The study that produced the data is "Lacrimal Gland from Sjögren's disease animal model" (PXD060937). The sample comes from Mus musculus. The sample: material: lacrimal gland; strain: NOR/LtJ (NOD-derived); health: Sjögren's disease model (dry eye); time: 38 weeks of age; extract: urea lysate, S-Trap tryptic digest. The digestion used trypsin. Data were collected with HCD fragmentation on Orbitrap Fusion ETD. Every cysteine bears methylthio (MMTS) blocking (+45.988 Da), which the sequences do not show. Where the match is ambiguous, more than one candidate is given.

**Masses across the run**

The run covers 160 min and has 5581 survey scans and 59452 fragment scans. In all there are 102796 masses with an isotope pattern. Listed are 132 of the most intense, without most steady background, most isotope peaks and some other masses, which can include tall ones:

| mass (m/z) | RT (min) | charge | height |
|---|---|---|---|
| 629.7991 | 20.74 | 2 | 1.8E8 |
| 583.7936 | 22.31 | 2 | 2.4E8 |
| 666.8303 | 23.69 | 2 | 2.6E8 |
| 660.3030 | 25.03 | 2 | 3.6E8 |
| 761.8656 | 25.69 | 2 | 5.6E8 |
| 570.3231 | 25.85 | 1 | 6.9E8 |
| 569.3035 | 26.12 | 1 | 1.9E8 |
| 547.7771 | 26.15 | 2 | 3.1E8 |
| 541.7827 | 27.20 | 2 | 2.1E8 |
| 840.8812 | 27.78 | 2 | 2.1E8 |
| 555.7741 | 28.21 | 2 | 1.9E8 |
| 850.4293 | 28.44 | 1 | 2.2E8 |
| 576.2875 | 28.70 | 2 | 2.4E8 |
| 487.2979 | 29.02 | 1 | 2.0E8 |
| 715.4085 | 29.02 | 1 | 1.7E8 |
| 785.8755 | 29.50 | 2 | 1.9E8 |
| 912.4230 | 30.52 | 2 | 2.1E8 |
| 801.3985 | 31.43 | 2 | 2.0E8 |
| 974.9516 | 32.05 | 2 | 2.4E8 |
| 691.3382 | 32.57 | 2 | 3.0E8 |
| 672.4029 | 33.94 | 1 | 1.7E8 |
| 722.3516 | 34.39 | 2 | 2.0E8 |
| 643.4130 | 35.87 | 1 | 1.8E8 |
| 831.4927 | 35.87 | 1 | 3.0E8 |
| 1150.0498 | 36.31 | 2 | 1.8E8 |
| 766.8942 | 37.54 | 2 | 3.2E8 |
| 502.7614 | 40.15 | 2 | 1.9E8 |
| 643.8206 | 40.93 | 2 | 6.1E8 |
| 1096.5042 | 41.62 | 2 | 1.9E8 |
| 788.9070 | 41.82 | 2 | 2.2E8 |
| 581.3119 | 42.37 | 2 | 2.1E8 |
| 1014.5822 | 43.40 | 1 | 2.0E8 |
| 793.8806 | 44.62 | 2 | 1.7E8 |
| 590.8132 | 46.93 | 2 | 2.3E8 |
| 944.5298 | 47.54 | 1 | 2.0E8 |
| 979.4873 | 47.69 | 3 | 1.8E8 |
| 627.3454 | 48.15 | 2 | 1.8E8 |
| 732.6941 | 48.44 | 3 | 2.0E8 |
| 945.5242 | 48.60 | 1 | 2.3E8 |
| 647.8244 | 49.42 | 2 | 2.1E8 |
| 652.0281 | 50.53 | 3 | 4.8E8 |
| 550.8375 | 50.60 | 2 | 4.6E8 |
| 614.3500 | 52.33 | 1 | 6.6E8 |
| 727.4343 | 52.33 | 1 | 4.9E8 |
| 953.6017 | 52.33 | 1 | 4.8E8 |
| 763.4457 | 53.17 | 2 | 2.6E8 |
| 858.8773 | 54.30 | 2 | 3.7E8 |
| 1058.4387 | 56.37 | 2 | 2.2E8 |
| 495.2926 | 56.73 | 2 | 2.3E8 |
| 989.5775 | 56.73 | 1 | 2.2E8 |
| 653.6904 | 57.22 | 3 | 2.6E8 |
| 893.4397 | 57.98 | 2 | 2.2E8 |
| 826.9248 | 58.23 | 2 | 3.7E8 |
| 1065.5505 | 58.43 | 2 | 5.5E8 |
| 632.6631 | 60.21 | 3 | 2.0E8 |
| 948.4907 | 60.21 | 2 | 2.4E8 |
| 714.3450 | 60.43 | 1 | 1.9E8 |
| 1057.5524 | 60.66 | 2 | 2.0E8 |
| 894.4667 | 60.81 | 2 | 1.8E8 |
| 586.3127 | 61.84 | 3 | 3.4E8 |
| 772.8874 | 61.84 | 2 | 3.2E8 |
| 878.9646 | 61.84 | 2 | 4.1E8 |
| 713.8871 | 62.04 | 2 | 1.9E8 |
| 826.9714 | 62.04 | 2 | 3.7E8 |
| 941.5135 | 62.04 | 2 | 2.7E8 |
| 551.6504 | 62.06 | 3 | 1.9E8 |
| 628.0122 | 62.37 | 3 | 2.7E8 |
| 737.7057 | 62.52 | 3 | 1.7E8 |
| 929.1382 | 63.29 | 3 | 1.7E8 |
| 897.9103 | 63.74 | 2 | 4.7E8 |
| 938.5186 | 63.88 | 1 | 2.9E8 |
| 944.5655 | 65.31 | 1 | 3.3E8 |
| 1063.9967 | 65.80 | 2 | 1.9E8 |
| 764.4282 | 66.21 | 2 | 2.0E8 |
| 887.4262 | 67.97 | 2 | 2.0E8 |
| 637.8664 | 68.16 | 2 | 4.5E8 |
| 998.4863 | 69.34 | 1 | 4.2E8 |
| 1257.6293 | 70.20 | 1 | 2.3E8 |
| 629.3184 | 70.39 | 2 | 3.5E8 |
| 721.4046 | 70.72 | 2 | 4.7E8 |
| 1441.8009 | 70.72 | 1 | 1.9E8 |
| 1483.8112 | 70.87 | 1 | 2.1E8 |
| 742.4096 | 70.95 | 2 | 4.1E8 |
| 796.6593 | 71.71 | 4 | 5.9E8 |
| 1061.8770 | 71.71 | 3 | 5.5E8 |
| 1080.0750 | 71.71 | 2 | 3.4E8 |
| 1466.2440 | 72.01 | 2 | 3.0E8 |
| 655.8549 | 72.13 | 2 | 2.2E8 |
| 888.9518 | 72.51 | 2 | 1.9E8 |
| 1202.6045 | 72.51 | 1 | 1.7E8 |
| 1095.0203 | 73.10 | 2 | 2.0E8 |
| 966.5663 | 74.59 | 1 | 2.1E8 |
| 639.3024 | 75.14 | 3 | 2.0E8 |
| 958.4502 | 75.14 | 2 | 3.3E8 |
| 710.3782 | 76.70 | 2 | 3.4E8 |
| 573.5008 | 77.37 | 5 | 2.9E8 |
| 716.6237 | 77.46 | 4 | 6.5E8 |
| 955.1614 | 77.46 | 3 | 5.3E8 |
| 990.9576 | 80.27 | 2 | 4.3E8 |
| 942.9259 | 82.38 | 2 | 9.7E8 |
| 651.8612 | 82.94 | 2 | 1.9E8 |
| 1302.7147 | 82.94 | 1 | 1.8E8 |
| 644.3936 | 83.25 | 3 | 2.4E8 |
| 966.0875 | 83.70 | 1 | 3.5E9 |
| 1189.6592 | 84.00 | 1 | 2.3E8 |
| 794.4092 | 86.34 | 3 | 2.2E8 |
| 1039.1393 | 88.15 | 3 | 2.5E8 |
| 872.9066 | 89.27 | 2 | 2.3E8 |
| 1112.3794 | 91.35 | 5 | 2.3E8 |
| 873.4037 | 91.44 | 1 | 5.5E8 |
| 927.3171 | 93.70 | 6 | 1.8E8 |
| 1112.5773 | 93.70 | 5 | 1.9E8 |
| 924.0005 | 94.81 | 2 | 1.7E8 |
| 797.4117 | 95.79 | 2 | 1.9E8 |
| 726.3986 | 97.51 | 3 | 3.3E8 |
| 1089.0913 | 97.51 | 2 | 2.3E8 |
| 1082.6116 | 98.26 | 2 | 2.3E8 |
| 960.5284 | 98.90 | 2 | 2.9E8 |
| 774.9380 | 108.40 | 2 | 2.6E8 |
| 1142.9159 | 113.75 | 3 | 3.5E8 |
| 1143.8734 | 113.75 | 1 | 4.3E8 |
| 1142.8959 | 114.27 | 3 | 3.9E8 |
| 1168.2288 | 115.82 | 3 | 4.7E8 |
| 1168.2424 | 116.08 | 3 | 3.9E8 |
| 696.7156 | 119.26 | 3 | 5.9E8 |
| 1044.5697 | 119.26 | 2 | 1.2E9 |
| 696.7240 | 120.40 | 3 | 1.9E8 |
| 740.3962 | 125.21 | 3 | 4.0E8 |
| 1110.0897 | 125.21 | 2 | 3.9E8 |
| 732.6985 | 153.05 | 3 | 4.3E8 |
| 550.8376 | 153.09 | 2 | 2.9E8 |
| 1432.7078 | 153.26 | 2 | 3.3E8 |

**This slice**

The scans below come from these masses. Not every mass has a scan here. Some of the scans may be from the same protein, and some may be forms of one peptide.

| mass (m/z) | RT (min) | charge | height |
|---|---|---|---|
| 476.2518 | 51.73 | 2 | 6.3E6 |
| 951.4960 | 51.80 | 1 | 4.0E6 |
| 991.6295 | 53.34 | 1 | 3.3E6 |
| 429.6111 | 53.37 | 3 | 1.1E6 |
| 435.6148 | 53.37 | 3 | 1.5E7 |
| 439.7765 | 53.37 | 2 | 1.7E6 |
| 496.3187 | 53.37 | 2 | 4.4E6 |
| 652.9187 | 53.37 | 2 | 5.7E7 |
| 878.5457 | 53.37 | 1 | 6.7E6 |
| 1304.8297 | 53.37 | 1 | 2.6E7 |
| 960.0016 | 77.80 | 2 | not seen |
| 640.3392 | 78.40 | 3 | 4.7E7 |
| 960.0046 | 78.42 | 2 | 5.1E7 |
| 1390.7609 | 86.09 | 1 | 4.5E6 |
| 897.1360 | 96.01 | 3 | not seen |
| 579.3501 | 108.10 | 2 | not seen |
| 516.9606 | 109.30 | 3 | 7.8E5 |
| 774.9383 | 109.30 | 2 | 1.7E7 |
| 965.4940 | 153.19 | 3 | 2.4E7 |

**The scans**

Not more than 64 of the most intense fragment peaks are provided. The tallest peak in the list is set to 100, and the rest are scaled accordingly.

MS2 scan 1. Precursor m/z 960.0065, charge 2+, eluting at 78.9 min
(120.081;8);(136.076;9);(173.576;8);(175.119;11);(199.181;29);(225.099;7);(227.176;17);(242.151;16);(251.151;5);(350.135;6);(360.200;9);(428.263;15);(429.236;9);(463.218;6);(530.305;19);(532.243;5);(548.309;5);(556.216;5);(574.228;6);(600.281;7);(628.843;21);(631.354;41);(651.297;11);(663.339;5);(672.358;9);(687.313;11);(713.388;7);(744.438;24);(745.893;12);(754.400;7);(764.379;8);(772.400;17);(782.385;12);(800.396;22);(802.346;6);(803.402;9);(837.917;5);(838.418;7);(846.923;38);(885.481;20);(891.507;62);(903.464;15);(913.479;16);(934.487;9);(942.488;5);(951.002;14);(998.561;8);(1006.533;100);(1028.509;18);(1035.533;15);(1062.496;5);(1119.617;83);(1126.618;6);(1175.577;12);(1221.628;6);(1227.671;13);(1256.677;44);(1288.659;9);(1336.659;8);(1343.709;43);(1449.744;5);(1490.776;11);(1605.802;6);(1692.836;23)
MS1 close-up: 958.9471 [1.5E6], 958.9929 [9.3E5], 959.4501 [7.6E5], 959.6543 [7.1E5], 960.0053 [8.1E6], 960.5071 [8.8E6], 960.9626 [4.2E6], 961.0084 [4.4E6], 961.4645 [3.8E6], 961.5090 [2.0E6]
Assignments:
y9: 1006.533
y10: 1119.617
y8: 891.507
y11: 1256.677
y12: 1343.709
y6: 631.354
y15++: 846.923
a2: 199.181
y7: 744.438
y15: 1692.836
b7: 800.396
y11++: 628.843
y5: 530.305
b9: 1028.509
b2: 227.176
a7: 772.400
b8: 913.479
y16++: 903.464
parent-H2O++: 951.002
b10: 1175.577
b7-H2O: 782.385
y13++: 745.893
y13: 1490.776
y1: 175.119
y12++: 672.358
b11: 1288.659
y14++: 803.402
b4: 429.236
y3: 360.200
F immonium: 120.081
y15-H2O++ 13C: 838.418
internal-SH: 225.099
internal-ISDF: 463.218
internal-SDF: 350.135
y14: 1605.802
b6: 663.339
internal-HL: 251.151
y15-H2O++: 837.917
Candidate: IISDFSHLDFITGLNAR, probability 99%
From: Lipase (Lipo1, F6WYC8)
Likely also present: ACGDSTLTQITAGLDPVGR, charge 2, m/z 960.96; its peaks: y4 428.263, y9 885.481, y10 998.561, y11 1126.618, y12 1227.671

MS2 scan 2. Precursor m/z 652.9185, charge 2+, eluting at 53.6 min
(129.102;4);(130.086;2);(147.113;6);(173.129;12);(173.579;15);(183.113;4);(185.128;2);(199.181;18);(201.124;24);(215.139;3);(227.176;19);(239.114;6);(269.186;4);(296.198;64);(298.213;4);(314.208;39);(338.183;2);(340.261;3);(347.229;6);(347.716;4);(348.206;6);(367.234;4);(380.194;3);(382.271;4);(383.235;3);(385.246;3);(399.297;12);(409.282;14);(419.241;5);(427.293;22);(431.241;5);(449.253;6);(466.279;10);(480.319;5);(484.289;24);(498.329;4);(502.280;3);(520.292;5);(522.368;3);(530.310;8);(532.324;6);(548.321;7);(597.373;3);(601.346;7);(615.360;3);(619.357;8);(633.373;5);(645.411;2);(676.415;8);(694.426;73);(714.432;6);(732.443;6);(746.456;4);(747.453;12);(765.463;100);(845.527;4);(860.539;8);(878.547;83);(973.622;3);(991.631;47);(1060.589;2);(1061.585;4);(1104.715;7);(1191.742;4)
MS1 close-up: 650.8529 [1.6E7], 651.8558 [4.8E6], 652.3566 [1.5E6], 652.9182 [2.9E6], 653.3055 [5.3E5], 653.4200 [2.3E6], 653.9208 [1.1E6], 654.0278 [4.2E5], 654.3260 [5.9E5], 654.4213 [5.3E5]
Assignments:
y7: 765.463
y8: 878.547
y6: 694.426
b3-H2O: 296.198
y9: 991.631
b3: 314.208
b2: 201.124
y4: 484.289
b4: 427.293
internal-IL: 227.176
internal-IL-CO: 199.181
b4-H2O: 409.282
a4: 399.297
a2: 173.129
y7-H2O: 747.453
y4-H2O: 466.279
y8-H2O: 860.539
y6-H2O: 676.415
internal-PIHTV: 548.321
y10: 1104.715
internal-PIHT: 449.253
internal-PIH: 348.206
y3: 347.229
internal-HT: 239.114
y1: 147.113
internal-APIH: 419.241
y1-H2O: 129.102
internal-LIA: 298.213
y11: 1191.742
b2-H2O: 183.113
y6++: 347.716
internal-ILI: 340.261
y5: 597.373
y7++: 383.235
y9-H2O: 973.622
b5-H2O: 522.368
internal-HTV: 338.183
y1-NH3: 130.086
internal-IA: 185.128
Candidate: LSILIAPIHTVK, probability 99%
From: Lipase (Lipo1, F6WYC8)

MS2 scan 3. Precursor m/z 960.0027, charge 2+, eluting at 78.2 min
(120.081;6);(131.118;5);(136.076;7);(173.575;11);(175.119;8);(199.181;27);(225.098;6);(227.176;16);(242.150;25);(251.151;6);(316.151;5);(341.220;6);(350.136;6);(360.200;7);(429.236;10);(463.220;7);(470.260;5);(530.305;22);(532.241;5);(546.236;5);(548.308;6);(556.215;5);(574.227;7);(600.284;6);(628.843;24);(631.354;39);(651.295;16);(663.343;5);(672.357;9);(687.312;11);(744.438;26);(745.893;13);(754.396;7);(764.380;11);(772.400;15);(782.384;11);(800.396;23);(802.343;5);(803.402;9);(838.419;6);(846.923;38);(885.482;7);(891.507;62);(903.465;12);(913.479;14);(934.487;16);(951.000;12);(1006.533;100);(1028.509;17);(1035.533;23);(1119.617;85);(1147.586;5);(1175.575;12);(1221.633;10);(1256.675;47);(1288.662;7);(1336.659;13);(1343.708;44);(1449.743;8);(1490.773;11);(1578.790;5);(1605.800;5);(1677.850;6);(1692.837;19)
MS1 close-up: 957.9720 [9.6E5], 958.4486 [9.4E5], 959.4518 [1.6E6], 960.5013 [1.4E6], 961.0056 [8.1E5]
The same precursor as scan 1. The peaks in common include scan 1's y12++, y13, y13++, y14, y14++, y15, y15++ and y16++.
Assignments:
y9: 1006.533
y10: 1119.617
y8: 891.507
y11: 1256.675
y12: 1343.708
y6: 631.354
y15++: 846.923
a2: 199.181
y7: 744.438
y11++: 628.843
b7: 800.396
y5: 530.305
y15: 1692.837
b9: 1028.509
b2: 227.176
a7: 772.400
b8: 913.479
y13++: 745.893
y16++: 903.465
b10: 1175.575
parent-H2O++: 951.000
b7-H2O: 782.384
y13: 1490.773
b4: 429.236
y14++: 803.402
y12++: 672.357
y1: 175.119
y3: 360.200
a8: 885.482
b11: 1288.662
internal-ISDF: 463.220
F immonium: 120.081
internal-SDF: 350.136
internal-SH: 225.098
internal-HL: 251.151
a10: 1147.586
internal-ISD: 316.151
y14: 1605.800
Candidate: IISDFSHLDFITGLNAR, probability 99%
From: Lipase (Lipo1, F6WYC8)

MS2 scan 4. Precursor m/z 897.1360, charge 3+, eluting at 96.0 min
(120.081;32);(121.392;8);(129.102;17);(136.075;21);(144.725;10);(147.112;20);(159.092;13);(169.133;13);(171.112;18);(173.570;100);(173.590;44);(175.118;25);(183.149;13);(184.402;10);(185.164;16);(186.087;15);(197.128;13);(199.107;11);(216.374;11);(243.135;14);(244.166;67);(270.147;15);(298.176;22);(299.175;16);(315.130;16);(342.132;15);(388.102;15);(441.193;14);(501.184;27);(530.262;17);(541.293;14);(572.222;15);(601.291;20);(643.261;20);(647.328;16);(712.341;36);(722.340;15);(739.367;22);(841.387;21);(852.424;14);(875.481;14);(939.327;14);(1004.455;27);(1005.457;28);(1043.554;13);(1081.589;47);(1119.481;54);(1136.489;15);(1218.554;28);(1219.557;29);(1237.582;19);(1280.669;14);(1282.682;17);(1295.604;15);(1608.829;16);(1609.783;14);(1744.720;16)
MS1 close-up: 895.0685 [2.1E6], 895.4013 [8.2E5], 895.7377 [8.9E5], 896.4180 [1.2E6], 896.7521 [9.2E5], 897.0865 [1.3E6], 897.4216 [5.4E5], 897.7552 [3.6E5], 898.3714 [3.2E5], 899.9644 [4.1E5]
Assignments:
y2: 244.166
y10: 1081.589
F immonium: 120.081
b14-NH3++: 739.367
b3: 298.176
y1: 147.112
y1-H2O: 129.102
y12: 1282.682
b6: 647.328
b15: 1608.829
internal-PED: 342.132
internal-PTA: 270.147
y10++: 541.293
b2: 197.128
a2: 169.133
Candidate: VPTAMFSGLKDFLSNPEDVANLVPK, probability 90%
From: Lipase (Lipo1, F6WYC8)
Likely also present: GQELAFPLSPDWQVDYESYTWR, charge 3, m/z 896.42; its peaks: y1 175.118, b2 186.087, b3 315.130, y5 712.341, y6 841.387, y8 1119.481

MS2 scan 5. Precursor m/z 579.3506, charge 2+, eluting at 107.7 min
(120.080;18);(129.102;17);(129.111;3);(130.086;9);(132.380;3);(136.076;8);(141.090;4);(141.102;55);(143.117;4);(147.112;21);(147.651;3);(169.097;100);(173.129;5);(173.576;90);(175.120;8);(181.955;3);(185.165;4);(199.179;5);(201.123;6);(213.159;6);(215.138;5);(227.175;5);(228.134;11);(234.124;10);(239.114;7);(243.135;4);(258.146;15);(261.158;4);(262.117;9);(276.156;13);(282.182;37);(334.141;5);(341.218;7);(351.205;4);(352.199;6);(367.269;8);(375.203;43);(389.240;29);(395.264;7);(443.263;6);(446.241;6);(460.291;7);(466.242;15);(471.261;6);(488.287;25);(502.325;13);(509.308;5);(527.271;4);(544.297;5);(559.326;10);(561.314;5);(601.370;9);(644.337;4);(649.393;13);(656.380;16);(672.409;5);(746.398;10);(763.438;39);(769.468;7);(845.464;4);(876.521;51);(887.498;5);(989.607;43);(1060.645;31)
Assignments:
b2: 169.097
a2: 141.102
y7: 876.521
internal-INF: 375.203
y8: 989.607
y6: 763.438
b3: 282.182
y9: 1060.645
y3: 389.240
internal-IINF: 488.287
y1: 147.112
F immonium: 120.080
y1-H2O: 129.102
b6: 656.380
y2-H2O: 258.146
y4: 502.325
y5: 649.393
y2: 276.156
internal-IN: 228.134
internal-NF-CO: 234.124
internal-NF: 262.117
y1-NH3: 130.086
a4: 367.269
internal-IIN: 341.218
b7: 769.468
b4: 395.264
internal-LE-CO: 215.138
b5: 509.308
internal-II: 227.175
internal-II-CO: 199.179
internal-FI: 261.158
internal-LE: 243.135
Candidate: PAIINFILEK, probability 99%
From: Lipase (Lipo1, F6WYC8)

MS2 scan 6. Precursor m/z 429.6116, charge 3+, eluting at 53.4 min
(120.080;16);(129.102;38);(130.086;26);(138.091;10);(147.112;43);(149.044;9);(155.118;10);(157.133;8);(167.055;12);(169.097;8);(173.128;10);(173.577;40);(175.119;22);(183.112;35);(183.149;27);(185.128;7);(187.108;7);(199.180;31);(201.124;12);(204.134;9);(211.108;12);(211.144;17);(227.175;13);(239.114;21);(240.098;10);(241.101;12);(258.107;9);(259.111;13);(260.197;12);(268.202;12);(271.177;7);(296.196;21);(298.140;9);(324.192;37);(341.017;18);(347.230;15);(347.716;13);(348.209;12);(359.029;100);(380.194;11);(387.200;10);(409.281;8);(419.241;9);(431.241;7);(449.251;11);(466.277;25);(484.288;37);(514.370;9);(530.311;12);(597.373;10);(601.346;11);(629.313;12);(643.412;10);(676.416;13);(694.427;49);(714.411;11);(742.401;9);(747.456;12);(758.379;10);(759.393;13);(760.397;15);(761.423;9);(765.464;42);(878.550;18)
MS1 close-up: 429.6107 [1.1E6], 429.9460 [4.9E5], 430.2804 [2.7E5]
Relative to scan 2, the neutral mass is about 18.01 Da lighter. Recurring here: scan 2's y1, y3, y4, y5, y6, y6++, y7 and y8. Shifted by that mass: that scan's b2 to 183.112, b3 to 296.196, b4 to 409.281.
Assignments:
y6: 694.427
y1: 147.112
y7: 765.464
y1-H2O: 129.102
y4: 484.288
b2: 183.112
y1-NH3: 130.086
y4-H2O: 466.277
b3: 296.196
y8: 878.550
y3: 347.230
y6++: 347.716
y6-H2O: 676.416
a3: 268.202
y7-H2O: 747.456
internal-PIHT: 449.251
a2: 155.118
y5: 597.373
internal-APIH: 419.241
b4: 409.281
Candidate: LS[Dehydrated]ILIAPIHTVK, probability 75%
From: Lipase (Lipo1, F6WYC8), if the peptide is right

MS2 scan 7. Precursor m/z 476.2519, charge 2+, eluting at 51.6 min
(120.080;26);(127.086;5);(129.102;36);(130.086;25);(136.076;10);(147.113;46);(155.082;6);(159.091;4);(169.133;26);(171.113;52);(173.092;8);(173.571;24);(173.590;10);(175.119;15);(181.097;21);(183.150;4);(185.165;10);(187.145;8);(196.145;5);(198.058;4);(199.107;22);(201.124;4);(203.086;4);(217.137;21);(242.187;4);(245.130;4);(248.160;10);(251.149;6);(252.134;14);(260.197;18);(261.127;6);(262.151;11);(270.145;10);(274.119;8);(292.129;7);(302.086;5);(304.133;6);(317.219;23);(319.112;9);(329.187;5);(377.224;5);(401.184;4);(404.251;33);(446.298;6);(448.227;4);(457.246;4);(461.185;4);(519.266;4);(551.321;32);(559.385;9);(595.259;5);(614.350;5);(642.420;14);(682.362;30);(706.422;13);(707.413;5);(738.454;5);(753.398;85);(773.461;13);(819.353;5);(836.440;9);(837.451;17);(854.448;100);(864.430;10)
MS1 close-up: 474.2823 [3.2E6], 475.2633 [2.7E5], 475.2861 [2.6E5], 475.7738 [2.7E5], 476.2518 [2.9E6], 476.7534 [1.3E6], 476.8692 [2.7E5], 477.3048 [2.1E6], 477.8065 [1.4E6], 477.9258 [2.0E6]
Assignments:
y8: 854.448
y7: 753.398
a2: 171.113
y1: 147.113
y1-H2O: 129.102
y4: 404.251
y5: 551.321
y6: 682.362
F immonium: 120.080
y1-NH3: 130.086
y3: 317.219
b2: 199.107
b2-H2O: 181.097
y2: 260.197
b3-H2O: 252.134
b3: 270.145
y8-H2O: 836.440
internal-FSG-H2O: 274.119
internal-TA: 173.092
internal-FSG: 292.129
internal-TA-H2O: 155.082
internal-TAM: 304.133
internal-AM: 203.086
b4: 401.184
y2-H2O: 242.187
Candidate: PTAMFSGLK, probability 99%
From: Lipase (Lipo1, F6WYC8)

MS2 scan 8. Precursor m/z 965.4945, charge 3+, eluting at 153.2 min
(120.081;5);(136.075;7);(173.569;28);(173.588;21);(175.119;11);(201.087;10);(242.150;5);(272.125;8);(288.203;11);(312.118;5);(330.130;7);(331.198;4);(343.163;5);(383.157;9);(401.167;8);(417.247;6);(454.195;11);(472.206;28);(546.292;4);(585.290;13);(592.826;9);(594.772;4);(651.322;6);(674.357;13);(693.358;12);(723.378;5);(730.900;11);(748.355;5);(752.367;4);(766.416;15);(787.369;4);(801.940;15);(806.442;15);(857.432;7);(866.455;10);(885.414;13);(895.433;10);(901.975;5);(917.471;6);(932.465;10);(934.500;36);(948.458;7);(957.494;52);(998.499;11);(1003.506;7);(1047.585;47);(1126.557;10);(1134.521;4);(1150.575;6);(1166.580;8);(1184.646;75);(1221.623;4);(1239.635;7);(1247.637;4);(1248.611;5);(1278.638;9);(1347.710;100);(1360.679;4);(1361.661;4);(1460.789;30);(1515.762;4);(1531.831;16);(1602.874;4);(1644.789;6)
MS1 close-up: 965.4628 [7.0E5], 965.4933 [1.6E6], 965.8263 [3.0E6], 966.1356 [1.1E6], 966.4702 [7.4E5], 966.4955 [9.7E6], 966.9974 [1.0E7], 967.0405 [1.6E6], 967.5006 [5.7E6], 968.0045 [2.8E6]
Assignments:
y8: 932.465
y12: 1278.638
y9: 1003.506
Y immonium: 136.075
y10: 1150.575
b12-H2O++: 651.322
y14-NH3++: 723.378
F immonium: 120.081
b2: 242.150
b11-H2O++: 594.772
y11: 1221.623
Candidate: QIYYAGHSQGTLIALGAFATNQELAEK, probability 60%
From: Lipase (Lipo1, F6WYC8), if the peptide is right

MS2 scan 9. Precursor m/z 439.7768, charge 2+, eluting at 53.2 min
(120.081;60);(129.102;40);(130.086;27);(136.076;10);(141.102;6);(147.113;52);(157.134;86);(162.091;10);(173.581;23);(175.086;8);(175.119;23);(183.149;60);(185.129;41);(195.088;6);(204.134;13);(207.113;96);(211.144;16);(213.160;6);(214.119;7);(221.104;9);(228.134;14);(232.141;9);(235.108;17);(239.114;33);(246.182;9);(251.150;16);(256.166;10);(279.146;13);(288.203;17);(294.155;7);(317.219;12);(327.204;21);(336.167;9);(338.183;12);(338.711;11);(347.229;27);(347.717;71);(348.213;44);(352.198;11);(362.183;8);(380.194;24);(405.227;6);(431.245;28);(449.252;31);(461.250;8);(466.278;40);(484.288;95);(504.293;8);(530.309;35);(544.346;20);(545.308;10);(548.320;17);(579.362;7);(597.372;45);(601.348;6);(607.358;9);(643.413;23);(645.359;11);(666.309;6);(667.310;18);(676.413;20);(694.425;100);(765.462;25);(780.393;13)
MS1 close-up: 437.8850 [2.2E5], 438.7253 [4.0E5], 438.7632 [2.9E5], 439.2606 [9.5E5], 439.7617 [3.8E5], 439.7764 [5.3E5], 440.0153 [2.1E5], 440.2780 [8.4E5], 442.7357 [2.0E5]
Compared with scan 2, the neutral mass is about 426.28 Da lighter. The two peak together, so the shorter may have broken off the longer in the ion source. The peaks in common include that scan's y1, y3, y4, y5, y6, y6++ and y7.
Assignments:
y6: 694.425
y4: 484.288
a2: 157.134
y6++: 347.717
internal-PI-CO: 183.149
y1: 147.113
y5: 597.372
b2: 185.129
y1-H2O: 129.102
y4-H2O: 466.278
internal-HT: 239.114
internal-PIHT: 449.252
y3: 347.229
y1-NH3: 130.086
y7: 765.462
y6-H2O: 676.413
internal-PIHTV: 548.320
internal-IH: 251.150
internal-PI: 211.144
internal-HTV: 338.183
y6-H2O++: 338.711
internal-IHT: 352.198
y2: 246.182
internal-HT-H2O: 221.104
y5-H2O: 579.362
Candidate: IAPIHTVK, probability 99%
From: Lipase (Lipo1, F6WYC8)

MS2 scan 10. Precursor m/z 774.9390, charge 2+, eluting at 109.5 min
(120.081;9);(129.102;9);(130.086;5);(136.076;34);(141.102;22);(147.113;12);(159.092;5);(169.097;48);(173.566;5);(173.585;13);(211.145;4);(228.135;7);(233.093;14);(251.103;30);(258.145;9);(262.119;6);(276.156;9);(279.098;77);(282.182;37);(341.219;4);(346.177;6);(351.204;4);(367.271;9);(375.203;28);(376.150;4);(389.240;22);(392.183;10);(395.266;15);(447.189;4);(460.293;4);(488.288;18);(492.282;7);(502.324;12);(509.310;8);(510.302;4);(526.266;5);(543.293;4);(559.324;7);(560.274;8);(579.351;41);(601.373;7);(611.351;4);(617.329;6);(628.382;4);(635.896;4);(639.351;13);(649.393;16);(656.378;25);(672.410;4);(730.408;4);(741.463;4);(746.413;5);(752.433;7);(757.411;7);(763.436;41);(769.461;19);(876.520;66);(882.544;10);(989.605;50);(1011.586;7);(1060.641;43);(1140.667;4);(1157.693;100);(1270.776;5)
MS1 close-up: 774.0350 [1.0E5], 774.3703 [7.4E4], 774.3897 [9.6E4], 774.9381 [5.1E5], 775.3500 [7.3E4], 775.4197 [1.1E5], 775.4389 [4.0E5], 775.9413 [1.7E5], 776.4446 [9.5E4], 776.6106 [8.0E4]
Compared with scan 5, the neutral mass is about 391.18 Da heavier. Shared peaks include that scan's y2, y3, y4, y5, y6, y7, y8 and y9. Shifted by that mass: scan 5's b2 to 560.274 (b5 here).
Assignments:
y10: 1157.693
b2: 279.098
y7: 876.520
y8: 989.605
internal-PA: 169.097
y9: 1060.641
y6: 763.436
y10++: 579.351
internal-LPA: 282.182
Y immonium: 136.076
a2: 251.103
internal-INF: 375.203
internal-PAIINF: 656.378
y3: 389.240
internal-PA-CO: 141.102
internal-IINF: 488.288
y5: 649.393
internal-LPAI: 395.266
y4: 502.324
y1: 147.113
b3: 392.183
F immonium: 120.081
y1-H2O: 129.102
y2-H2O: 258.145
y2: 276.156
b5: 560.274
internal-PAIIN: 509.310
internal-IN: 228.135
internal-NF: 262.119
y1-NH3: 130.086
y6-NH3: 746.413
y11: 1270.776
internal-LP: 211.145
internal-IIN: 341.219
y11++: 635.896
y10-NH3: 1140.667
Candidate: YDLPAIINFILEK, probability 99%
From: Lipase (Lipo1, F6WYC8)

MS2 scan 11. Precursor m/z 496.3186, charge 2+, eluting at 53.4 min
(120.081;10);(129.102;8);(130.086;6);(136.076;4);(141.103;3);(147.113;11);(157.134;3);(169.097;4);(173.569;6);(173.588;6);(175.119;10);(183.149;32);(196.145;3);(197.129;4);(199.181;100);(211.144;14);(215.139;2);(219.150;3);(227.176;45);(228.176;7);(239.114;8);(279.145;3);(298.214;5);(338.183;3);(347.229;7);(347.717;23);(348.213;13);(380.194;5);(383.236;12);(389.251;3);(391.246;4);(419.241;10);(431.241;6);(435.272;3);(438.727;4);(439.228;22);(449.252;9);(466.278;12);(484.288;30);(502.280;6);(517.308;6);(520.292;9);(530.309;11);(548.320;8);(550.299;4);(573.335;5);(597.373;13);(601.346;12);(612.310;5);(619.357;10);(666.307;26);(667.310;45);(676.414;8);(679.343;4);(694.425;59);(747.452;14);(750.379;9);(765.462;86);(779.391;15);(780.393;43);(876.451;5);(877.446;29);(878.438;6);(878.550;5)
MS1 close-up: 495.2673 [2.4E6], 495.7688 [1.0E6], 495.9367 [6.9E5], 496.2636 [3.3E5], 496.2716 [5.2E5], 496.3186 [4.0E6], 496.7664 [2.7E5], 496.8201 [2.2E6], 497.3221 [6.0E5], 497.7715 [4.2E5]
Relative to scan 9, the neutral mass is about 113.08 Da heavier. The two peak together, so the shorter may have broken off the longer in the ion source. Recurring here: scan 9's y1, y3, y4, y5, y6, y6++ and y7. Moved by the same mass: scan 9's b2 to 298.214 (b3 here).
Assignments:
a2: 199.181
y7: 765.462
y6: 694.425
b2: 227.176
internal-PI-CO: 183.149
y4: 484.288
y6++: 347.717
y7-H2O: 747.452
internal-PI: 211.144
y5: 597.373
y4-H2O: 466.278
y7++: 383.236
y1: 147.113
internal-APIH: 419.241
internal-PIHT: 449.252
y1-H2O: 129.102
y6-H2O: 676.414
internal-HT: 239.114
internal-PIHTV: 548.320
y3: 347.229
y1-NH3: 130.086
b3: 298.214
y8: 878.550
internal-AP: 169.097
internal-AP-CO: 141.103
internal-HTV: 338.183
Candidate: LIAPIHTVK, probability 99%
From: Lipase (Lipo1, F6WYC8)

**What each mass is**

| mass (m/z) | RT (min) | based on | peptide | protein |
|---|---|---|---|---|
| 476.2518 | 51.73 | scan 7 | PTAMFSGLK | Lipo1 |
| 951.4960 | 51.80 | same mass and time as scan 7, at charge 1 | PTAMFSGLK | Lipo1 |
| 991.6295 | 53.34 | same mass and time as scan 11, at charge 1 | LIAPIHTVK | Lipo1 |
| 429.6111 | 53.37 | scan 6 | LS[Dehydrated]ILIAPIHTVK (uncertain) | Lipo1, if the peptide is right |
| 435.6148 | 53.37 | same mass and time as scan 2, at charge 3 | LSILIAPIHTVK | Lipo1 |
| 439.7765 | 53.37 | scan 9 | IAPIHTVK | Lipo1 |
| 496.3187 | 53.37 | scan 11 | LIAPIHTVK | Lipo1 |
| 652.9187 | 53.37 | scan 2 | LSILIAPIHTVK | Lipo1 |
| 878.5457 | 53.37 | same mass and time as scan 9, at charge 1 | IAPIHTVK | Lipo1 |
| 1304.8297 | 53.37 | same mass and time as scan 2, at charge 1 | LSILIAPIHTVK | Lipo1 |
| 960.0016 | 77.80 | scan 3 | IISDFSHLDFITGLNAR | Lipo1 |
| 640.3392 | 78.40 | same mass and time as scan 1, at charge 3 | IISDFSHLDFITGLNAR | Lipo1 |
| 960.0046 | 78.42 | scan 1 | IISDFSHLDFITGLNAR | Lipo1 |
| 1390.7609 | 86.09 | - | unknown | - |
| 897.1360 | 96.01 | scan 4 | VPTAMFSGLKDFLSNPEDVANLVPK | Lipo1 |
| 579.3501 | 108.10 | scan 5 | PAIINFILEK | Lipo1 |
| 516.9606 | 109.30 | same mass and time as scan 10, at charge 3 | YDLPAIINFILEK | Lipo1 |
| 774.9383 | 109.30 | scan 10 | YDLPAIINFILEK | Lipo1 |
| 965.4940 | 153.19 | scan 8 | QIYYAGHSQGTLIALGAFATNQELAEK (uncertain) | Lipo1, if the peptide is right |

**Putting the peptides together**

- Scans 1, 2, 3, 4, 5, 7, 9, 10 and 11: 8 peptides of Lipase (Lipo1, F6WYC8). These scans cover residues 146-158, 192-203, 330-354 and 363-379 of its 399 residues. Scans 6 and 8 may belong here too.